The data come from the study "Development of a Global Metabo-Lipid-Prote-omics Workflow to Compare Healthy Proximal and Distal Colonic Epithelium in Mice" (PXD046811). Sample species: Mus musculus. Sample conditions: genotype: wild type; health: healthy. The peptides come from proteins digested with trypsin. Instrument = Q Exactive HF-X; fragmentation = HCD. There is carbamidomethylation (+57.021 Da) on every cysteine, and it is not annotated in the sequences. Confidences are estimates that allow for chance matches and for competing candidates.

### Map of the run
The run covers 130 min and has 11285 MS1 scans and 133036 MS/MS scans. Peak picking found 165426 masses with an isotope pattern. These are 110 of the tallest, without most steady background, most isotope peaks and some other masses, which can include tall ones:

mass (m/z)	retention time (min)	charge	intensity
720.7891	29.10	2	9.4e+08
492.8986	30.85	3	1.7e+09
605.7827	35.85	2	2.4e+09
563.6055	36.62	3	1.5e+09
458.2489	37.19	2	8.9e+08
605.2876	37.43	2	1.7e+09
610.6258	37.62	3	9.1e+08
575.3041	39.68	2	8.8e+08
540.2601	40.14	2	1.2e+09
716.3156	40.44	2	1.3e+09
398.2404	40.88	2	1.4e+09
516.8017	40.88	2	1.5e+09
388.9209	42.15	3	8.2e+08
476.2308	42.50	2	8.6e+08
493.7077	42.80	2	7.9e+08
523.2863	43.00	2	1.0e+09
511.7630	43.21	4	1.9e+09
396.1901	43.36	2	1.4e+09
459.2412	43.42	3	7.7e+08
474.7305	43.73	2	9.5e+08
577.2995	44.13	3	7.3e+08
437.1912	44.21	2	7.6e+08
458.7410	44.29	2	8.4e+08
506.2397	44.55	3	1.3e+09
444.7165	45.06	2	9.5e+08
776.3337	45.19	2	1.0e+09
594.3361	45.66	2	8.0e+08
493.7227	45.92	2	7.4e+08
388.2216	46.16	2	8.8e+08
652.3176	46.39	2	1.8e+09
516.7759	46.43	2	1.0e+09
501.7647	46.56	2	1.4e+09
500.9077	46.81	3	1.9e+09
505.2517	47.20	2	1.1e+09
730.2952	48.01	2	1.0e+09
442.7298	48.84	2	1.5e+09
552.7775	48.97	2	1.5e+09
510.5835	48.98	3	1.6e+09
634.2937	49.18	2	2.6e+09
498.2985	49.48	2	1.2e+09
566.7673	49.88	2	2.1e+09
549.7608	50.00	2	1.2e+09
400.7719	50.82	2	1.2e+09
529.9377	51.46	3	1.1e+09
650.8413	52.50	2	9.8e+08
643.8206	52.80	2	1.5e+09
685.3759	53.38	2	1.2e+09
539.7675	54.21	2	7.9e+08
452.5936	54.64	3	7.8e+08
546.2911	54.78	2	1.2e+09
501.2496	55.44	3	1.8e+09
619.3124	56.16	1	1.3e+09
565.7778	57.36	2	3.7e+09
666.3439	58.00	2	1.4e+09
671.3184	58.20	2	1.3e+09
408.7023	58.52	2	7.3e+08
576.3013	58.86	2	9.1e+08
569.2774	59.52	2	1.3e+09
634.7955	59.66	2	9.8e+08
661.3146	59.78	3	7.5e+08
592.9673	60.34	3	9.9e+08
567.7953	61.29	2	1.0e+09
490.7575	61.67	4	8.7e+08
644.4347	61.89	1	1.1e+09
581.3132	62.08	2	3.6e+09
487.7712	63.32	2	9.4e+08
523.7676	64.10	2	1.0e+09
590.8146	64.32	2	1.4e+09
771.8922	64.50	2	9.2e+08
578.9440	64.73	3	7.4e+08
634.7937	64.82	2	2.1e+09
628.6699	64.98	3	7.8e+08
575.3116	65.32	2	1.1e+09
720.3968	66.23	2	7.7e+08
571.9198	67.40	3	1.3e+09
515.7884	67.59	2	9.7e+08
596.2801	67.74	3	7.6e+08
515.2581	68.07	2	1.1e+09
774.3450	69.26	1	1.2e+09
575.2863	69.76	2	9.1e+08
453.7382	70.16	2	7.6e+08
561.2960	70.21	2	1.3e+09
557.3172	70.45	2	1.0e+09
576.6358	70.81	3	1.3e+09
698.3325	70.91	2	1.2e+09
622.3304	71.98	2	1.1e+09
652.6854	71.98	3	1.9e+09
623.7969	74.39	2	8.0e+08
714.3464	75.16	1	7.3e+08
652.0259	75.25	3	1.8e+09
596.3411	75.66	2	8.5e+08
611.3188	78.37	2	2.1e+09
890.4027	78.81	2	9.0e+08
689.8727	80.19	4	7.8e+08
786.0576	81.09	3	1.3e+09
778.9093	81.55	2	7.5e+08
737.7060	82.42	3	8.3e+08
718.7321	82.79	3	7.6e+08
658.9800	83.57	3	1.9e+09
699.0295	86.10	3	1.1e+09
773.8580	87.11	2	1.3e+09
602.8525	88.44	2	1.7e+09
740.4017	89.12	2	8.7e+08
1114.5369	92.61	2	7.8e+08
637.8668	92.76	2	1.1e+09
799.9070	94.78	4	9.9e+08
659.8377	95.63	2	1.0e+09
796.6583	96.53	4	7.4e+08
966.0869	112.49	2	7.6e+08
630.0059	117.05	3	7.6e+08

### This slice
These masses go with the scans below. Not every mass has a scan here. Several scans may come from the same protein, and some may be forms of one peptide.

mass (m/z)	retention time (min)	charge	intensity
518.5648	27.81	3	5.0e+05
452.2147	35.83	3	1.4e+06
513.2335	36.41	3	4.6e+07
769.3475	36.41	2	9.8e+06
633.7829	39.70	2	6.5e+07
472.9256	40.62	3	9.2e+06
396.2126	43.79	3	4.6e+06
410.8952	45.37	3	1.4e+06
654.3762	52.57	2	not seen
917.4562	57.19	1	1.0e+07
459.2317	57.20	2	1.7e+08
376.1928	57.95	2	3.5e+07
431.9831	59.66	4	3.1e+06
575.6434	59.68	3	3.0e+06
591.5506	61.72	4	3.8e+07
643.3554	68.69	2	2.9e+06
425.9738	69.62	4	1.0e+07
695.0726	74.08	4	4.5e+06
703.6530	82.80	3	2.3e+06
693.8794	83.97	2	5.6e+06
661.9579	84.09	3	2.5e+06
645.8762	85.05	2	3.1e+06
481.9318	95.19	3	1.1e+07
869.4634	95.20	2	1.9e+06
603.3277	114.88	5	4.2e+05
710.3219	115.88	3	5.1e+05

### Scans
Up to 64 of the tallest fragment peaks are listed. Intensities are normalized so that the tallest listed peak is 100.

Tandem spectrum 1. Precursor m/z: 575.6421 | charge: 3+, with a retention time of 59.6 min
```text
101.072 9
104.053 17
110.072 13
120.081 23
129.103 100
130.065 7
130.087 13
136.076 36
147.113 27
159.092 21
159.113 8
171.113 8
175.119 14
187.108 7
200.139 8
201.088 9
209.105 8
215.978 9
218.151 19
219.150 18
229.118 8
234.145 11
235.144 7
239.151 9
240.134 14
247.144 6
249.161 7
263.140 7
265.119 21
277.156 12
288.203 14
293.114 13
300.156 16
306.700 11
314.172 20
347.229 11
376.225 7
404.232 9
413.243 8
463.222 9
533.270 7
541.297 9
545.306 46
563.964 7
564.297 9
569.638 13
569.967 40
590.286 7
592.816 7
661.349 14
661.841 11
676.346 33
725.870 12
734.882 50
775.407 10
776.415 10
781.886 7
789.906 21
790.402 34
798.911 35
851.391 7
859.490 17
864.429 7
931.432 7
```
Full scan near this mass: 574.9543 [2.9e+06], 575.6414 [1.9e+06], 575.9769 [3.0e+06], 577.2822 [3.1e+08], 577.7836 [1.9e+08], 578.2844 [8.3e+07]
What each peak is: 147.113 [y1+ +K], 218.151 [y2+ +A], 404.232 [y3+ +W], 734.882 [y12++], 798.911 [y13++ +Q], 592.816 [b10++], 661.349 [b11++ +H], 789.906 [b13++ +WA], 129.103 [y1-H2O+], 130.087 [y1-NH3+], 200.139 [y2-H2O+], 790.402 [y13-NH3++], 239.151 [b2-H2O+], 240.134 [b2-NH3+], 569.638 [p-H2O+++], 569.967 [p-NH3+++], 101.072 [imm Q], 110.072 [imm H], 159.092 [imm W]
Proposed peptide: KQSVEEIVRDHWAK [probable]

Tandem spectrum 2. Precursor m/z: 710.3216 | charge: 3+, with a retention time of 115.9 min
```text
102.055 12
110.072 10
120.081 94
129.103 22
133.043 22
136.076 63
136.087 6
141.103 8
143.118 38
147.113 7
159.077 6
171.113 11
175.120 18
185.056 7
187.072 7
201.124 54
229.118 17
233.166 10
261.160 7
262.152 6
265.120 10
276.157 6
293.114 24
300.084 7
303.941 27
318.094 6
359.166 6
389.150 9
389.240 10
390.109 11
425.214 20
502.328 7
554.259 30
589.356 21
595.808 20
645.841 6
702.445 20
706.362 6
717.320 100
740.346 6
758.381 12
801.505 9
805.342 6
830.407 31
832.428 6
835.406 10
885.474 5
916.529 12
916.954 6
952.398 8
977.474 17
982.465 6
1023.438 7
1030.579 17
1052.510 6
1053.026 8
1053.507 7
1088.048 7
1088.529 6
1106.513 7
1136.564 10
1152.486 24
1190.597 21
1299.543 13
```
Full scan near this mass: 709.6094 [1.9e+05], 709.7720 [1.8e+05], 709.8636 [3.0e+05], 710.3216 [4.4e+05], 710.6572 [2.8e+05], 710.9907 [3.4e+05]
What each peak is: 175.120 [y1+ +R], 262.152 [y2+ +S], 425.214 [y3+ +Y], 554.259 [y4+ +E], 717.320 [y5+ +Y], 359.166 [y5++], 830.407 [y6+ +I], 977.474 [y7+ +F], 1106.513 [y8+ +E], 318.094 [b3+ +DSD], 805.342 [b7+], 952.398 [b8+ +F], 1023.438 [b9+ +A], 1152.486 [b10+ +E], 1299.543 [b11+ +F], 185.056 [b2-H2O+], 300.084 [b3-H2O+], 233.166 [FI-CO internal], 261.160 [FI internal], 265.120 [YE-CO internal], 293.114 [YE internal], 706.362 [PDKFFA internal], 102.055 [imm E], 120.081 [imm F], 136.076 [imm Y]
Proposed peptide: DSDPDKFFAEFIYEYSR [confident]
Apparently also in the isolation window: DICNDVLSLLEK (2+, m/z 709.87): 147.113 [y1+], 229.118 [b2+], 276.157 [y2+], 389.150 [b3+], 389.240 [y3+], 502.328 [y4+], 589.356 [y5+], 702.445 [y6+], 801.505 [y7+], 1030.579 [y9+]

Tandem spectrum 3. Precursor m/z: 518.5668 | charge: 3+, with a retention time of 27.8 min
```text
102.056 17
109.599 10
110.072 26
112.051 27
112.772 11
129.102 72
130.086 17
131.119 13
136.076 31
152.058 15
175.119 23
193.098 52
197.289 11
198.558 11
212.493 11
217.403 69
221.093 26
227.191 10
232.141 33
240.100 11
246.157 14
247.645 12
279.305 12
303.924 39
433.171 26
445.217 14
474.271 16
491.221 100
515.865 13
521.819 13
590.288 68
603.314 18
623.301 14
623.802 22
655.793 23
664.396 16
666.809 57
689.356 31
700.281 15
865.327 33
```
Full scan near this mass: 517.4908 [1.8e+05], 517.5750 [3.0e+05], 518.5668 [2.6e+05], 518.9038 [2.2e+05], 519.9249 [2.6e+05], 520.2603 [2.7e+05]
What each peak is: 175.119 [y1+ +R], 232.141 [y2+ +G], 491.221 [y5+ +GSD], 590.288 [y6+ +V], 689.356 [y7+ +V], 865.327 [b7+], 433.171 [b7++], 700.281 [b6-H2O+]
Proposed peptide: DRQGCTM[+15.9949]VVGSDGR [probable]

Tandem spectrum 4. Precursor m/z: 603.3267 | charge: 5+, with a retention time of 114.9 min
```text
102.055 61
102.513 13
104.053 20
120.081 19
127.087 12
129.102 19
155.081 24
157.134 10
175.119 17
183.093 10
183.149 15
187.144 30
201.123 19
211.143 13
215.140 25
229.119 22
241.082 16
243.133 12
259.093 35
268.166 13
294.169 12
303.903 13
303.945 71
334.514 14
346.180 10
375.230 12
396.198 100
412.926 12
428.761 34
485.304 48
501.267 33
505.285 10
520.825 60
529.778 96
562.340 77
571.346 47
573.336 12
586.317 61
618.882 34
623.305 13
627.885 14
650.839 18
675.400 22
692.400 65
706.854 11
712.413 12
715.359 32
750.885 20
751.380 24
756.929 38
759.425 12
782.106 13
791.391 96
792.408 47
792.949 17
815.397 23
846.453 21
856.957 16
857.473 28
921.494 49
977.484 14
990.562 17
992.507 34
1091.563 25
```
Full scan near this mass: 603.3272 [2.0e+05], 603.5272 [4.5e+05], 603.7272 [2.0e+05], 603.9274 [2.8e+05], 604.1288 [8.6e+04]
What each peak is: 175.119 [y1+ +R], 623.305 [y5+], 791.391 [y7+ +PA], 396.198 [y7++], 501.267 [y9++ +PL], 334.514 [y9+++], 529.778 [y10++ +G], 586.317 [y11++ +L], 650.839 [y12++ +E], 715.359 [y13++ +E], 750.885 [y14++ +A], 815.397 [y15++ +E], 294.169 [b2+ +HR], 201.123 [b5+++ +PPL], 428.761 [b8++ +AAL], 485.304 [b9++ +L], 520.825 [b10++ +A], 571.346 [b11++ +T], 627.885 [b12++ +L], 692.400 [b13++ +E], 756.929 [b14++ +E], 856.957 [b16++ +AE], 921.494 [b17++ +E], 706.854 [y13-NH3++], 562.340 [b11-H2O++], 618.882 [b12-H2O++], 127.087 [GP-CO internal], 155.081 [GP internal], 183.149 [PL-CO internal], 187.144 [TL-CO internal], 211.143 [PL internal], 215.140 [TL internal], 241.082 [EE-H2O internal], 243.133 [LE internal], 259.093 [EE internal], 268.166 [LGP internal], 102.055 [imm E], 751.380 [y14++ M+1]
Proposed peptide: HRPPLAALLATLEEAEELGPLPASHSHR [confident]

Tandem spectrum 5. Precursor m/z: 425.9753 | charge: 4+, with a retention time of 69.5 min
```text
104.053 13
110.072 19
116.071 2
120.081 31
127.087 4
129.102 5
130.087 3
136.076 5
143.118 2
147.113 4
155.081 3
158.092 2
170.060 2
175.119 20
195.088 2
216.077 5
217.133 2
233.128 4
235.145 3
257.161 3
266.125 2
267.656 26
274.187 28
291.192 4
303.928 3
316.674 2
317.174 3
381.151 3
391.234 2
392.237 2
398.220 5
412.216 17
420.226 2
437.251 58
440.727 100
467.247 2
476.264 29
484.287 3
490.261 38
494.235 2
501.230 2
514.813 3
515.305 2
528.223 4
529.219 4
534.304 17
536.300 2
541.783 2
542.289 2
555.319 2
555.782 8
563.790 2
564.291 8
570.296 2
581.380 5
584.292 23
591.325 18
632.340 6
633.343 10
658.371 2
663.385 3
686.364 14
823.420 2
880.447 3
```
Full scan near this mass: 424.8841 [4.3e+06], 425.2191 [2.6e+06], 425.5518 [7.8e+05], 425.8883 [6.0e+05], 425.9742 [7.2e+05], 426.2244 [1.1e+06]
What each peak is: 175.119 [y1+ +R], 274.187 [y2+ +V], 437.251 [y3+ +Y], 534.304 [y4+ +P], 267.656 [y4++], 591.325 [y5+ +G], 484.287 [b4+], 686.364 [b6+ +AM], 823.420 [b7+ +H], 412.216 [b7++], 880.447 [b8+ +G], 440.727 [b8++], 490.261 [b9++ +V], 555.782 [b10++ +M], 584.292 [b11++ +G], 158.092 [y1-NH3+], 257.161 [y2-NH3+], 420.226 [y3-NH3+], 127.087 [b2-NH3++], 658.371 [a6+], 155.081 [GP internal], 195.088 [HG internal], 104.053 [imm M], 110.072 [imm H], 136.076 [imm Y]
Proposed peptide: IRVDAMHGVMGPYVR [confident]

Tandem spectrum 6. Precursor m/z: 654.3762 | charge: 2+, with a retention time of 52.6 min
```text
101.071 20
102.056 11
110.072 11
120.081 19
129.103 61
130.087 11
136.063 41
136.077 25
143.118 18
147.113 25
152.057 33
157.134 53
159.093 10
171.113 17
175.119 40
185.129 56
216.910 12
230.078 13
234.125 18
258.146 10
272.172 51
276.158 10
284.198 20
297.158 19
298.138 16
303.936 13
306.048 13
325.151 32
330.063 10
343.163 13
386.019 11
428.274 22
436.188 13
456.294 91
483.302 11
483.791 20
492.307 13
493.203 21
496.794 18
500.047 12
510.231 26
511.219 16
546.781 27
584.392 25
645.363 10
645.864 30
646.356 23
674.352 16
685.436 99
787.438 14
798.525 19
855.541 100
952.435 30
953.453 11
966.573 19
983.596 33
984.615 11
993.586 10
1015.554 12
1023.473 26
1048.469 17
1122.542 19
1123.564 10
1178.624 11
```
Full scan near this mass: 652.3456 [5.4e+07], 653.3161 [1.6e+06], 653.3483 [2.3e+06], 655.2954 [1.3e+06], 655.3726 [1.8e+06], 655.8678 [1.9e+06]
What each peak is: no ion series assigned
Proposed peptide: no confident match

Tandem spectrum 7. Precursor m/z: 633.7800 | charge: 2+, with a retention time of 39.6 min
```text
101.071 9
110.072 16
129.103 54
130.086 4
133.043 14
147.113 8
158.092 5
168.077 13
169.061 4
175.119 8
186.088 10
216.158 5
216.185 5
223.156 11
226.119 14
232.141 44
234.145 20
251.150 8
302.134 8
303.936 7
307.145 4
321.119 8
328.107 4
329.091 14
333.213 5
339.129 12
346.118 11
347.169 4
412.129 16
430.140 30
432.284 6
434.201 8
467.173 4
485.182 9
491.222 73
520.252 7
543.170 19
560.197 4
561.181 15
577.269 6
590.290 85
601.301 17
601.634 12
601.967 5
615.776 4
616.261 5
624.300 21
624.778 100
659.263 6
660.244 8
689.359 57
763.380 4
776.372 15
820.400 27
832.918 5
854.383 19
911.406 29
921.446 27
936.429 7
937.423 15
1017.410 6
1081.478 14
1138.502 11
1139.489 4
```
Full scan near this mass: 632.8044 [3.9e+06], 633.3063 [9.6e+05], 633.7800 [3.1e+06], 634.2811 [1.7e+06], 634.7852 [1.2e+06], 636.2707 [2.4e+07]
Against scan 3, this peptide measures about 287.13 Da lighter. The peaks in common include that scan's y1+, y2+, y5+, y6+ and y7+.
What each peak is: 175.119 [y1+ +R], 232.141 [y2+ +G], 347.169 [y3+ +D], 434.201 [y4+ +S], 491.222 [y5+ +G], 590.290 [y6+ +V], 689.359 [y7+ +V], 820.400 [y8+ +M], 921.446 [y9+ +T], 1081.478 [y10+ +C], 1138.502 [y11+ +G], 186.088 [b2+ +QG], 346.118 [b3+ +C], 168.077 [b2-H2O+], 169.061 [b2-NH3+], 328.107 [b3-H2O+], 329.091 [b3-NH3+], 430.140 [b4-NH3+], 560.197 [b5-H2O+], 561.181 [b5-NH3+], 659.263 [b6-H2O+], 660.244 [b6-NH3+], 1017.410 [b10-H2O+], 101.071 [a1+], 158.092 [a2+], 624.778 [p-H2O++], 133.043 [imm C(cam)]
Proposed peptide: QGCTMVVGSDGR [confident]

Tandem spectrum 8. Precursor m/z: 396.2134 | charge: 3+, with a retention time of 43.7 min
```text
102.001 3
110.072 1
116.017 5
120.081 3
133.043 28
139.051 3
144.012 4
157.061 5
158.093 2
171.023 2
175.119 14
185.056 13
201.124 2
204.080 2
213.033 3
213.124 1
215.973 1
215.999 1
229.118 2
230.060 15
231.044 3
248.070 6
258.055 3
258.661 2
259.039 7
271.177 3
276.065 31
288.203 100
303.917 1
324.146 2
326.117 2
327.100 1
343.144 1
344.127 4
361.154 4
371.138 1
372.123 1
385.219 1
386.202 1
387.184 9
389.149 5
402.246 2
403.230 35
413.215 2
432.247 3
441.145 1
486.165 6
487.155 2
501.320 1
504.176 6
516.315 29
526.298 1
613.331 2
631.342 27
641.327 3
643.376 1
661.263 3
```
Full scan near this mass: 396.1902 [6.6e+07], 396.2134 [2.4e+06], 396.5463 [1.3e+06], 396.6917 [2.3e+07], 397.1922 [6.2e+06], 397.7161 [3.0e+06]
What each peak is: 175.119 [y1+ +R], 402.246 [y4+ +GLG], 501.320 [y5+ +V], 432.247 [y9++], 324.146 [b2+ +WH], 158.093 [y1-NH3+], 385.219 [y4-NH3+], 110.072 [imm H]
Proposed peptide: WHPGAHVGLGR [likely]

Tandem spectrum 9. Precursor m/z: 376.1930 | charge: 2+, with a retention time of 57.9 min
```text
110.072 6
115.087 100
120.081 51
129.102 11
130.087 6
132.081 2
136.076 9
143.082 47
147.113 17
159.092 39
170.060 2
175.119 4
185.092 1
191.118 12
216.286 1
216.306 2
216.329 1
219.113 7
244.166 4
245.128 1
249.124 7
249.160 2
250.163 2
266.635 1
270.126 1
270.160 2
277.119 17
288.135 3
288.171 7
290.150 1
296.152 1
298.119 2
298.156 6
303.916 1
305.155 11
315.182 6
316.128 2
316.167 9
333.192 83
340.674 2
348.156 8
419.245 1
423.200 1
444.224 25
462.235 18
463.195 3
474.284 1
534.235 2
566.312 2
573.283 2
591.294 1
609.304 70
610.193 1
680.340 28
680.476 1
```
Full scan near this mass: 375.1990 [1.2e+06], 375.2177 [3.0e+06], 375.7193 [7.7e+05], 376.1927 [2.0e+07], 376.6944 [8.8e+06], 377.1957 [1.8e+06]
What each peak is: no ion series assigned
Proposed peptide: not identified

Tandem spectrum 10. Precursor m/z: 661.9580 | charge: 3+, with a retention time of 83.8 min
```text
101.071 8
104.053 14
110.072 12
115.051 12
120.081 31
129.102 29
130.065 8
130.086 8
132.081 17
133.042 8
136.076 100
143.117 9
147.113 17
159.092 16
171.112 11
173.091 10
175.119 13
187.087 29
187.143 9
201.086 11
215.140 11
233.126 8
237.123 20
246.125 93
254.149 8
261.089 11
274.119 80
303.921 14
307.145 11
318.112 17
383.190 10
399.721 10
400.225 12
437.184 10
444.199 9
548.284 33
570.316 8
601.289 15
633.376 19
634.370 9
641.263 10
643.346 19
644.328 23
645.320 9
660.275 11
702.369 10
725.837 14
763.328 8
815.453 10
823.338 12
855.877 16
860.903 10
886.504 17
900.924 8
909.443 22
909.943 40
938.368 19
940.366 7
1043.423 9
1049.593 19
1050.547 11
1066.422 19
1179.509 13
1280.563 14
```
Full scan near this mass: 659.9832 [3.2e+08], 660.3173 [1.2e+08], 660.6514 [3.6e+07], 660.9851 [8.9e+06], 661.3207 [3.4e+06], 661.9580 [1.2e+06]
What each peak is: 147.113 [y1+ +K], 307.145 [y2+ +C], 444.199 [y3+ +H], 660.275 [y5+ +SE], 823.338 [y6+ +Y], 938.368 [y7+ +D], 1066.422 [y8+ +Q], 1179.509 [y9+ +L], 1280.563 [y10+ +T], 725.837 [y12++ +GL], 855.877 [y14++ +ME], 274.119 [b2+ +SW], 129.102 [y1-H2O+], 130.086 [y1-NH3+], 246.125 [a2+], 143.117 [GL-CO internal], 171.112 [GL internal], 187.143 [LT-CO internal], 215.140 [LT internal], 261.089 [ME internal], 318.112 [MEG internal], 101.071 [imm Q], 104.053 [imm M], 110.072 [imm H], 133.042 [imm C(cam)], 136.076 [imm Y], 159.092 [imm W]
Proposed peptide: SWMEGLTLQDYSEHCK [confident]

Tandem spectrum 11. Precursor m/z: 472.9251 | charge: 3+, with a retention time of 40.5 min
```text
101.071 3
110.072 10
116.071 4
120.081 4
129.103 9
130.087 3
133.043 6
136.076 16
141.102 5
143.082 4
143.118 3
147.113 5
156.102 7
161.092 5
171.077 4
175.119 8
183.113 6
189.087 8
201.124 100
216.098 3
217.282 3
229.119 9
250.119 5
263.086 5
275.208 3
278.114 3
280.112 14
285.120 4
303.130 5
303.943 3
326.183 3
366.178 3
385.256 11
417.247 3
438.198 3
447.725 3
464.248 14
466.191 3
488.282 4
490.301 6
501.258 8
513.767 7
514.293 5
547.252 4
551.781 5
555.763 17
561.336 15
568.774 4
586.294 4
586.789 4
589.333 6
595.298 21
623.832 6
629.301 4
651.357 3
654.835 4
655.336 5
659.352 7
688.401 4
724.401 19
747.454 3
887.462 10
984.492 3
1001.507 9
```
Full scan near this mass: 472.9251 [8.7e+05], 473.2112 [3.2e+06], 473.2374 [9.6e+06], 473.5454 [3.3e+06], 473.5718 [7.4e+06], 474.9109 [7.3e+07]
What each peak is: no ion series assigned
Proposed peptide: unknown
Part of the spectrum fits: DISTNYYASQKK (3+, m/z 473.24): 147.113 [y1+], 229.119 [b2+], 275.208 [y2+], 490.301 [y4+], 561.336 [y5+], 724.401 [y6+], 887.462 [y7+], 1001.507 [y8+]

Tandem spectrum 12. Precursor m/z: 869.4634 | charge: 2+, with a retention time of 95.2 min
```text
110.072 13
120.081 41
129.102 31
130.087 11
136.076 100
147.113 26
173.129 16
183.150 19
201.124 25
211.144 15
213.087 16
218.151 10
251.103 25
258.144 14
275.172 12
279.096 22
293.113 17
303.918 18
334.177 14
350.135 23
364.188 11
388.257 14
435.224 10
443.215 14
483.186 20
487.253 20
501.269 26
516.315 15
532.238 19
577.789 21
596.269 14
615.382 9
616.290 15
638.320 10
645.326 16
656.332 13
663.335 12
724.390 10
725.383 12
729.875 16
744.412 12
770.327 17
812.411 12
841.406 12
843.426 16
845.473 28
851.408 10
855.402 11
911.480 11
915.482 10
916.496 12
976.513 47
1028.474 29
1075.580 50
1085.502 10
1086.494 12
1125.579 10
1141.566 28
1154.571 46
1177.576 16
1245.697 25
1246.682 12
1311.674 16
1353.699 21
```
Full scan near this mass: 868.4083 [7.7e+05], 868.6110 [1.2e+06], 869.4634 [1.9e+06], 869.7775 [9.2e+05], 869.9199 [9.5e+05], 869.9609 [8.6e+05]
What each peak is: 147.113 [y1+ +K], 275.172 [y2+ +Q], 388.257 [y3+ +I], 516.315 [y4+ +Q], 615.382 [y5+ +V], 845.473 [y7+ +TE], 976.513 [y8+ +M], 1075.580 [y9+ +V], 1245.697 [y11+ +GL], 201.124 [b2+ +SL], 364.188 [b3+ +Y], 663.335 [b6+ +EGL], 129.102 [y1-H2O+], 130.087 [y1-NH3+], 258.144 [y2-NH3+], 532.238 [b5-H2O+], 645.326 [b6-H2O+], 173.129 [a2+], 350.135 [YEG internal], 136.076 [imm Y]
Proposed peptide: SLYEGLVMTEVQIQK [confident]

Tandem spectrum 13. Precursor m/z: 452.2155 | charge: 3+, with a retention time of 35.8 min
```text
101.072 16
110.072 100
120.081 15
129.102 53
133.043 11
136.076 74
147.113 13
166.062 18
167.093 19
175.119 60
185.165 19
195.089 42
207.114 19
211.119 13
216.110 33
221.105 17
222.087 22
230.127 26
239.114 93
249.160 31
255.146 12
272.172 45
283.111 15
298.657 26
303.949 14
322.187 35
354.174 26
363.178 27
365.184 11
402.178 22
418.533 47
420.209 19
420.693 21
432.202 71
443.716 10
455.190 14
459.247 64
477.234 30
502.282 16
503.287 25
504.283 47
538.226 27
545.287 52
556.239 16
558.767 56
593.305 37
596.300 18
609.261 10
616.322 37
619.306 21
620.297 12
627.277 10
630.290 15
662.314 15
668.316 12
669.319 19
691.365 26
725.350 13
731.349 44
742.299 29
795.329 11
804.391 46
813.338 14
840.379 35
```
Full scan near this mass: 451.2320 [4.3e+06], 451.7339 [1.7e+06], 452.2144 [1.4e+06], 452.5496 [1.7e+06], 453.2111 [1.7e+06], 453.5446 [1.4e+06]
What each peak is: 175.119 [y1+ +R], 322.187 [y2+ +F], 459.247 [y3+ +H], 230.127 [y3++], 298.657 [y4++ +H], 725.350 [y5+ +E], 363.178 [y5++], 840.379 [y6+ +D], 420.693 [y6++], 477.234 [y7++ +L], 558.767 [y8++ +Y], 418.533 [y9+++ +H], 239.114 [b2+ +TH], 402.178 [b3+ +Y], 630.290 [b5+ +LD], 354.174 [y5-H2O++], 221.105 [b2-H2O+], 211.119 [a2+], 110.072 [imm H], 120.081 [imm F], 136.076 [imm Y]
Proposed peptide: THYLDEHHFR [confident]
Apparently also in the isolation window: HTSETADALCPR (3+, m/z 453.21): 272.172 [y2+], 432.202 [y3+], 455.190 [b4+], 545.287 [y4+], 556.239 [b5+], 616.322 [y5+], 627.277 [b6+], 731.349 [y6+], 742.299 [b7+], 813.338 [b8+]

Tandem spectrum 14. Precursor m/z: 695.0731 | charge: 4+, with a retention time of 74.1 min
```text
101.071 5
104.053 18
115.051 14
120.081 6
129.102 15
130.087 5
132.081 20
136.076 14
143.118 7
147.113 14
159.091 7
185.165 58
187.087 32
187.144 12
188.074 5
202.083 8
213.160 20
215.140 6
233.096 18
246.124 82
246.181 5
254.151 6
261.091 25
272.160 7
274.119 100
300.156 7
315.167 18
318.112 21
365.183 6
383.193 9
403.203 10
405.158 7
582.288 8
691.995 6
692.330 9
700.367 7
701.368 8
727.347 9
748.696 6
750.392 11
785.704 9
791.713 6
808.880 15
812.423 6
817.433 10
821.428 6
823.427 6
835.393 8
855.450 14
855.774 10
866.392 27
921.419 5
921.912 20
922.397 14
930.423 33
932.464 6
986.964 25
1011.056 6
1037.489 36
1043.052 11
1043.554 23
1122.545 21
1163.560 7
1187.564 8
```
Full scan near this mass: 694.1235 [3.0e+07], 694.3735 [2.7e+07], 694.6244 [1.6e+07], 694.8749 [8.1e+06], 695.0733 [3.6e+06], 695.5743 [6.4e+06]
Relative to scan 10, this peptide measures about 793.41 Da heavier. Shared peaks include that scan's b2+ and y1+. Shifted by that mass, divided by the ion's charge: scan 10's y12++ to 1122.545 (y19++ here).
What each peak is: 147.113 [y1+ +K], 246.181 [y2+ +V], 812.423 [y7+], 727.347 [y12++], 808.880 [y13++ +Y], 866.392 [y14++ +D], 930.423 [y15++ +Q], 986.964 [y16++ +L], 1037.489 [y17++ +T], 691.995 [y17+++], 1122.545 [y19++ +GL], 748.696 [y19+++], 791.713 [y20+++ +E], 835.393 [y21+++ +M], 274.119 [b2+ +SW], 405.158 [b3+ +M], 129.102 [y1-H2O+], 130.087 [y1-NH3+], 272.160 [y5-H2O++], 921.419 [y15-H2O++], 921.912 [y15-NH3++], 246.124 [a2+], 187.144 [LT-CO internal], 215.140 [LT internal], 233.096 [ME-CO internal], 261.091 [ME internal], 300.156 [EGL internal], 318.112 [MEG internal], 101.071 [imm Q], 104.053 [imm M], 136.076 [imm Y], 159.091 [imm W], 692.330 [y17+++ M+1]
Proposed peptide: SWMEGLTLQDYSEHCKHNESVVK [confident]

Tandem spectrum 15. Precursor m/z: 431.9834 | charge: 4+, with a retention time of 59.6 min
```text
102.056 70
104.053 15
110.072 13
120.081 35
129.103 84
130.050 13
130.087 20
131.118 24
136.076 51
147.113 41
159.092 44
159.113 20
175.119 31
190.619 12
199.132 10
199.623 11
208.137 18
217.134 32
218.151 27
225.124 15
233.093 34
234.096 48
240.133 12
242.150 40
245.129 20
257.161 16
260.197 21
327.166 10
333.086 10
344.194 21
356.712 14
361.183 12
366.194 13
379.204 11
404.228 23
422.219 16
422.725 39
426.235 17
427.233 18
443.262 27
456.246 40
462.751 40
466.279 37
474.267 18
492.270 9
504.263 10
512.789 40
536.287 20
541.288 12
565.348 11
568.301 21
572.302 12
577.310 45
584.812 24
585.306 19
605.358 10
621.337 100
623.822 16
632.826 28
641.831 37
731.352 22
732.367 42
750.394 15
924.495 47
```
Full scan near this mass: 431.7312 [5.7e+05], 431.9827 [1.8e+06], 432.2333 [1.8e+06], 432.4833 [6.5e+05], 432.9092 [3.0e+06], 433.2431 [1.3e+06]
Same neutral mass as scan 1, at another charge and at about the same time. The peaks in common include that scan's y1+, y2+ and y3+.
What each peak is: 147.113 [y1+ +K], 218.151 [y2+ +A], 404.228 [y3+ +W], 541.288 [y4+ +H], 456.246 [y7++ +VRD], 512.789 [y8++ +I], 577.310 [y9++ +E], 641.831 [y10++ +E], 257.161 [b2+ +KQ], 344.194 [b3+ +S], 443.262 [b4+ +V], 572.302 [b5+ +E], 129.103 [y1-H2O+], 130.087 [y1-NH3+], 568.301 [y9-H2O++], 632.826 [y10-H2O++], 240.133 [b2-NH3+], 120.081 [b2-H2O++], 327.166 [b3-NH3+], 426.235 [b4-NH3+], 102.056 [imm E], 110.072 [imm H], 159.092 [imm W]
Proposed peptide: KQSVEEIVRDHWAK [confident]

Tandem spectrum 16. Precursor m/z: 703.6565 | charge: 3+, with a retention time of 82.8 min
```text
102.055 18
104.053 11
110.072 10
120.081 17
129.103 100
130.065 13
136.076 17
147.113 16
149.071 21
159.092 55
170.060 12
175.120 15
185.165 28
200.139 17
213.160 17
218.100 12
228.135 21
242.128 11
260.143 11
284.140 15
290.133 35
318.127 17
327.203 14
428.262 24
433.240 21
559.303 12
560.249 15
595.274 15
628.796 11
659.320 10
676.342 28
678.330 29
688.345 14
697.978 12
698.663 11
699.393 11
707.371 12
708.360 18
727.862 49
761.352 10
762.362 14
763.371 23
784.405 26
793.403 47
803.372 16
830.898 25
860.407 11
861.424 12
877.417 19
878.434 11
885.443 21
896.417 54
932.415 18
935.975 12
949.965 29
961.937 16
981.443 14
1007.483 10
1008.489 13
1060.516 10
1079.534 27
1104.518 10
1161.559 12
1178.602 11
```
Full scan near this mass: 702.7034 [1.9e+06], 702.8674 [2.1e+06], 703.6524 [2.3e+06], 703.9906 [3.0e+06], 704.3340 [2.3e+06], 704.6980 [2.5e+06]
What each peak is: 175.120 [y1+ +R], 428.262 [y4+ +PVG], 559.303 [y5+ +M], 688.345 [y6+ +E], 803.372 [y7+ +D], 932.415 [y8+ +E], 1060.516 [y9+ +K], 1161.559 [y10+ +T], 830.898 [y15++], 896.417 [y16++ +M], 961.937 [y17++ +M], 318.127 [b2+ +WM], 290.133 [a2+], 697.978 [p-NH3+++], 102.055 [imm E], 104.053 [imm M], 159.092 [imm W]
Proposed peptide: WMMGAEELTKEDEMPVGR [confident]

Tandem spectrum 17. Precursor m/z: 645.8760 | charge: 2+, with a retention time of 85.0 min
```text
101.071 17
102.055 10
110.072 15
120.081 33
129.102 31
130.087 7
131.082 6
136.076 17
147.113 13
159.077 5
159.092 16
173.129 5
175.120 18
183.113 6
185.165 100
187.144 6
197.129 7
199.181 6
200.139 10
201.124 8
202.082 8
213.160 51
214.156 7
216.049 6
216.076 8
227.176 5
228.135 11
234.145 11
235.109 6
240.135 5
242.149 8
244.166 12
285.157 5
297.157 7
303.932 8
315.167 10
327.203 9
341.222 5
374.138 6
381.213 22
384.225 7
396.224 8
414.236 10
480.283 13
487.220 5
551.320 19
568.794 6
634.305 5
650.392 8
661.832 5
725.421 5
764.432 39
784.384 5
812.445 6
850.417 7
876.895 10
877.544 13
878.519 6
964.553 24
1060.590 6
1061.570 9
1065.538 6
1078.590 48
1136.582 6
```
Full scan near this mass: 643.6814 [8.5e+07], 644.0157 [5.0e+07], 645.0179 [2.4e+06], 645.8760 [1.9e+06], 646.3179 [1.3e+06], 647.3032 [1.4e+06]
What each peak is: 147.113 [y1+ +K], 234.145 [y2+ +S], 381.213 [y3+ +F], 480.283 [y4+ +V], 551.320 [y5+ +A], 650.392 [y6+ +V], 764.432 [y7+ +N], 964.553 [y9+ +SI], 1078.590 [y10+ +N], 213.160 [b2+ +VL], 327.203 [b3+ +N], 414.236 [b4+ +S], 129.102 [y1-H2O+], 130.087 [y1-NH3+], 1060.590 [y10-H2O+], 1061.570 [y10-NH3+], 396.224 [b4-H2O+], 185.165 [a2+], 173.129 [SI-CO internal], 183.113 [SI-H2O internal], 200.139 [LN-CO internal], 201.124 [SI internal], 202.082 [NS internal], 228.135 [LN internal], 235.109 [FS internal], 285.157 [NVA internal], 297.157 [LNS-H2O internal], 315.167 [LNS internal], 384.225 [NVAV internal], 120.081 [imm F]
Proposed peptide: VLNSINVAVFSK [confident]

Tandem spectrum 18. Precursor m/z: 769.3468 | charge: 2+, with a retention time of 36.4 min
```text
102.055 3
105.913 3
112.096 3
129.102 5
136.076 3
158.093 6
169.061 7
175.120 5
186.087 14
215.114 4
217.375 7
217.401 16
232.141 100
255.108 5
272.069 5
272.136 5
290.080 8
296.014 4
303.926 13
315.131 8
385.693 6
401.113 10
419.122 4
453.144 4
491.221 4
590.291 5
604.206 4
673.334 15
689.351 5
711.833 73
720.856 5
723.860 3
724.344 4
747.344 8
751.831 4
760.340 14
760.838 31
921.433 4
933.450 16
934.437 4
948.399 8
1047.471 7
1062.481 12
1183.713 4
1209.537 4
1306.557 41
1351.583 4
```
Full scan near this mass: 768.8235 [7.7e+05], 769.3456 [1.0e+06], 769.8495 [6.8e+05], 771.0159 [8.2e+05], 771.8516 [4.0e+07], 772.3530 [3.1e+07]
Relative to scan 3, the neutral mass is about 16.00 Da lighter. The peaks in common include that scan's y1+, y2+, y5+, y6+ and y7+.
What each peak is: 175.120 [y1+ +R], 232.141 [y2+ +G], 491.221 [y5+ +GSD], 590.291 [y6+ +V], 689.351 [y7+ +V], 711.833 [y13++], 272.136 [b2+ +DR], 948.399 [b8+], 1047.471 [b9+ +V], 1306.557 [b12+ +GSD], 158.093 [y1-NH3+], 215.114 [y2-NH3+], 255.108 [b2-NH3+], 760.340 [p-H2O++], 760.838 [p-NH3++]
Proposed peptide: DRQGCTMVVGSDGR [confident]
Apparently also in the isolation window: GQECEYPPTQDGR (2+, m/z 768.82): 186.087 [b2+], 315.131 [b3+], 604.206 [b5+], 933.450 [y8+], 1062.481 [y9+]

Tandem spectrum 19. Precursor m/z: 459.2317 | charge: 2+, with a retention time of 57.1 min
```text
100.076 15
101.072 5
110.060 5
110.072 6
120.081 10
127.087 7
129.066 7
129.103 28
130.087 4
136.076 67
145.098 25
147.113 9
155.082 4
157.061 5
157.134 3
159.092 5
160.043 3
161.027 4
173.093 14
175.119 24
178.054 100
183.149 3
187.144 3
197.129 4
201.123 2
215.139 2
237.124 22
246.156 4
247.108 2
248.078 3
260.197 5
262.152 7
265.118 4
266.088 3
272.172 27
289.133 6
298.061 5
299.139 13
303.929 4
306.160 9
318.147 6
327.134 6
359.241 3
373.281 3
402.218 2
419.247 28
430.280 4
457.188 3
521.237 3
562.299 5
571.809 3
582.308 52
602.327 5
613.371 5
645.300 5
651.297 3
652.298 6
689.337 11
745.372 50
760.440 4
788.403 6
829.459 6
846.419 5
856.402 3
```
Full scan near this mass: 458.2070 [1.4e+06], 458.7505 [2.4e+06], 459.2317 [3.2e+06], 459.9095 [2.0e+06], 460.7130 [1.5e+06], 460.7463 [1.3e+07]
What each peak is: 175.119 [y1+ +R], 306.160 [y2+ +M], 419.247 [y3+ +I], 582.308 [y4+ +Y], 745.372 [y5+ +Y], 846.419 [y6+ +T], 173.093 [b2+ +AT], 289.133 [y2-NH3+], 402.218 [y3-NH3+], 155.082 [b2-H2O+], 318.147 [b3-H2O+], 145.098 [a2+], 237.124 [TY-CO internal], 247.108 [TY-H2O internal], 265.118 [TY internal], 299.139 [YY-CO internal], 327.134 [YY internal], 136.076 [imm Y]
Proposed peptide: ATYYIMR [confident]

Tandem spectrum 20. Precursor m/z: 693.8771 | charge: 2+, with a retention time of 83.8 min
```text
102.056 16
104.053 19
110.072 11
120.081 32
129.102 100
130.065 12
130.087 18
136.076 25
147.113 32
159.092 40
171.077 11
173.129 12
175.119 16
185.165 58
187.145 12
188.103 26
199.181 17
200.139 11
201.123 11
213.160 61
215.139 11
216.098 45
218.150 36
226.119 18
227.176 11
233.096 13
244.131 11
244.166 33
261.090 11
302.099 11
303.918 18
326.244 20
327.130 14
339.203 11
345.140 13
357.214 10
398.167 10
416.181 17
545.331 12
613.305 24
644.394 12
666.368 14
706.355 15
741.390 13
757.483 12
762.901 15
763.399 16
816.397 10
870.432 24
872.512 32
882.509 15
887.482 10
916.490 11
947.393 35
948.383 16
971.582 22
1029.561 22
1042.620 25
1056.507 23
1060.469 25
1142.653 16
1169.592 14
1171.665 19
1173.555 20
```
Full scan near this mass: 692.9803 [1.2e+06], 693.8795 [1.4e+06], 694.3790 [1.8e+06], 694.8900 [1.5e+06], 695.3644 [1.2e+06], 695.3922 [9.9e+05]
What each peak is: 147.113 [y1+ +K], 244.166 [y2+ +P], 545.331 [y5+ +TSL], 644.394 [y6+ +V], 757.483 [y7+ +L], 872.512 [y8+ +D], 971.582 [y9+ +V], 1042.620 [y10+ +A], 1171.665 [y11+ +E], 216.098 [b2+ +NT], 345.140 [b3+ +E], 416.181 [b4+ +A], 129.102 [y1-H2O+], 130.087 [y1-NH3+], 327.130 [b3-H2O+], 398.167 [b4-H2O+], 188.103 [a2+], 102.056 [imm E]
Proposed peptide: NTEAVDLVTSLPK [confident]

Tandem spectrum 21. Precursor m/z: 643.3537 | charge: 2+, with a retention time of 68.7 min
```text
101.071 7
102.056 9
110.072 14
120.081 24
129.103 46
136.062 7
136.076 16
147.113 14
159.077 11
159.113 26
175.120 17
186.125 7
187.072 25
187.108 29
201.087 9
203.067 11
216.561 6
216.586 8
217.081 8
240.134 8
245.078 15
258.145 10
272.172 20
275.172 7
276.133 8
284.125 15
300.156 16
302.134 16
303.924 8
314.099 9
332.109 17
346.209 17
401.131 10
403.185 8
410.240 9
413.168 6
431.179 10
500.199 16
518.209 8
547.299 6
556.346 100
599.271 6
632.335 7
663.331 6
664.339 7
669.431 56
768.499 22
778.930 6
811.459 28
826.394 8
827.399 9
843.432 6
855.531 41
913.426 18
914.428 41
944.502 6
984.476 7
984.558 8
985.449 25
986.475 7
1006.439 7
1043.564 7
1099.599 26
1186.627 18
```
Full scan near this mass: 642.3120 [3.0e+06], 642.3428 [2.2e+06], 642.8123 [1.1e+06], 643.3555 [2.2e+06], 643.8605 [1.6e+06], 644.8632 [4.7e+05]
What each peak is: 147.113 [y1+ +K], 275.172 [y2+ +Q], 346.209 [y3+ +A], 556.346 [y5+ +PL], 669.431 [y6+ +L], 768.499 [y7+ +V], 855.531 [y8+ +S], 1099.599 [y10+ +DE], 1186.627 [y11+ +S], 187.108 [b2+ +VS], 302.134 [b3+ +D], 431.179 [b4+ +E], 518.209 [b5+ +S], 129.103 [y1-H2O+], 258.145 [y2-NH3+], 284.125 [b3-H2O+], 413.168 [b4-H2O+], 500.199 [b5-H2O+], 599.271 [b6-H2O+], 159.113 [a2+], 403.185 [a4+], 203.067 [SD internal], 217.081 [ES internal], 245.078 [DE internal], 314.099 [SDE-H2O internal], 332.109 [SDE internal], 410.240 [PLAQ internal], 101.071 [imm Q], 102.056 [imm E]
Proposed peptide: VSDESVLPLAQK [confident]

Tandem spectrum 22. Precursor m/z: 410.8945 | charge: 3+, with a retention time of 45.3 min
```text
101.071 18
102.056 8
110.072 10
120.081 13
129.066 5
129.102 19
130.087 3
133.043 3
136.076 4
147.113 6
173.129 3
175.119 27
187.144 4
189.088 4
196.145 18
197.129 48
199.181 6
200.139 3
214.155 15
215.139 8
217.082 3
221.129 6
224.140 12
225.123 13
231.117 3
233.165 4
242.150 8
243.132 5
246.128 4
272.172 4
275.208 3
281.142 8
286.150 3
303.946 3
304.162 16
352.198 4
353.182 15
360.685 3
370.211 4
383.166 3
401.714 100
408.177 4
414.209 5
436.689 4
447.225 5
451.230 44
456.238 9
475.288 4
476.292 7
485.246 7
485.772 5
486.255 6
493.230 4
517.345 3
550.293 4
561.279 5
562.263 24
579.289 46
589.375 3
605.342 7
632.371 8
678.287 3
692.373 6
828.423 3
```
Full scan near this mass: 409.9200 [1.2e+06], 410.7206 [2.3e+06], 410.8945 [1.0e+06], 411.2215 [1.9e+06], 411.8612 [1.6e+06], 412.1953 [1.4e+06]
What each peak is: 175.119 [y1+ +R], 517.345 [y4+ +TIK], 632.371 [y5+ +D], 243.132 [b2+ +LE], 200.139 [y3-NH3++], 485.772 [y8-H2O++], 486.255 [y8-NH3++], 550.293 [y9-H2O++], 225.123 [b2-H2O+], 215.139 [a2+], 102.056 [imm E]
Proposed peptide: LEENIDTIKR [probable]

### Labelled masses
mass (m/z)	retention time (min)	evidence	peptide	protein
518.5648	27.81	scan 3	DRQGCTM[+15.9949]VVGSDGR	Pgm5
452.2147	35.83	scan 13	THYLDEHHFR	Pus10
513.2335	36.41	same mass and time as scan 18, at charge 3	DRQGCTMVVGSDGR	Pgm5
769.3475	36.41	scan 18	DRQGCTMVVGSDGR	Pgm5
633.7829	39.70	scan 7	QGCTMVVGSDGR	Pgm5
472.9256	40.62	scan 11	not assigned	-
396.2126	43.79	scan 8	WHPGAHVGLGR (uncertain)	Mrpl27, if the peptide is right
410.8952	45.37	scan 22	LEENIDTIKR	Rad50
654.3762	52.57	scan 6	not assigned	-
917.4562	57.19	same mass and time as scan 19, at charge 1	ATYYIMR	Pgm5
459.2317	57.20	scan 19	ATYYIMR	Pgm5
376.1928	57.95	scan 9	not assigned	-
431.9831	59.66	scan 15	KQSVEEIVRDHWAK	Pgm5
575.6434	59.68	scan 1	KQSVEEIVRDHWAK	Pgm5
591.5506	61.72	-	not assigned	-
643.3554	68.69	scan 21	VSDESVLPLAQK	Acin1
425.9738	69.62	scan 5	IRVDAMHGVMGPYVR	Pgm5
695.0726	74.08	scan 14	SWMEGLTLQDYSEHCKHNESVVK	Psmd14
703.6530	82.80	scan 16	WMMGAEELTKEDEMPVGR	Ptprf
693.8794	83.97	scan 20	NTEAVDLVTSLPK	Mrpl27
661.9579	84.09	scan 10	SWMEGLTLQDYSEHCK	Psmd14
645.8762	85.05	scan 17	VLNSINVAVFSK	Afm
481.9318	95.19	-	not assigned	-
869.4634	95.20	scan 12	SLYEGLVMTEVQIQK	Grpel1
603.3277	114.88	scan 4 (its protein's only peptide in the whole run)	HRPPLAALLATLEEAEELGPLPASHSHR	Vmac (rests on one peptide)
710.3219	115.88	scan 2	DSDPDKFFAEFIYEYSR	Afm

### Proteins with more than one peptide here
- Scans 1, 3, 5, 7, 15, 18 and 19: 5 peptides of Phosphoglucomutase-like protein 5 (Pgm5, Q8BZF8). These scans cover residues 56-69, 225-239, 411-424 and 442-448 of its 567 residues.
- Scans 2 and 17: 2 peptides of Afamin (Afm, O89020). These scans cover residues 234-245 and 344-360 of its 608 residues.
- Scans 10 and 14: 2 peptides of 26S proteasome non-ATPase regulatory subunit 14 (Psmd14, O35593). These scans cover residues 224-246 of its 310 residues.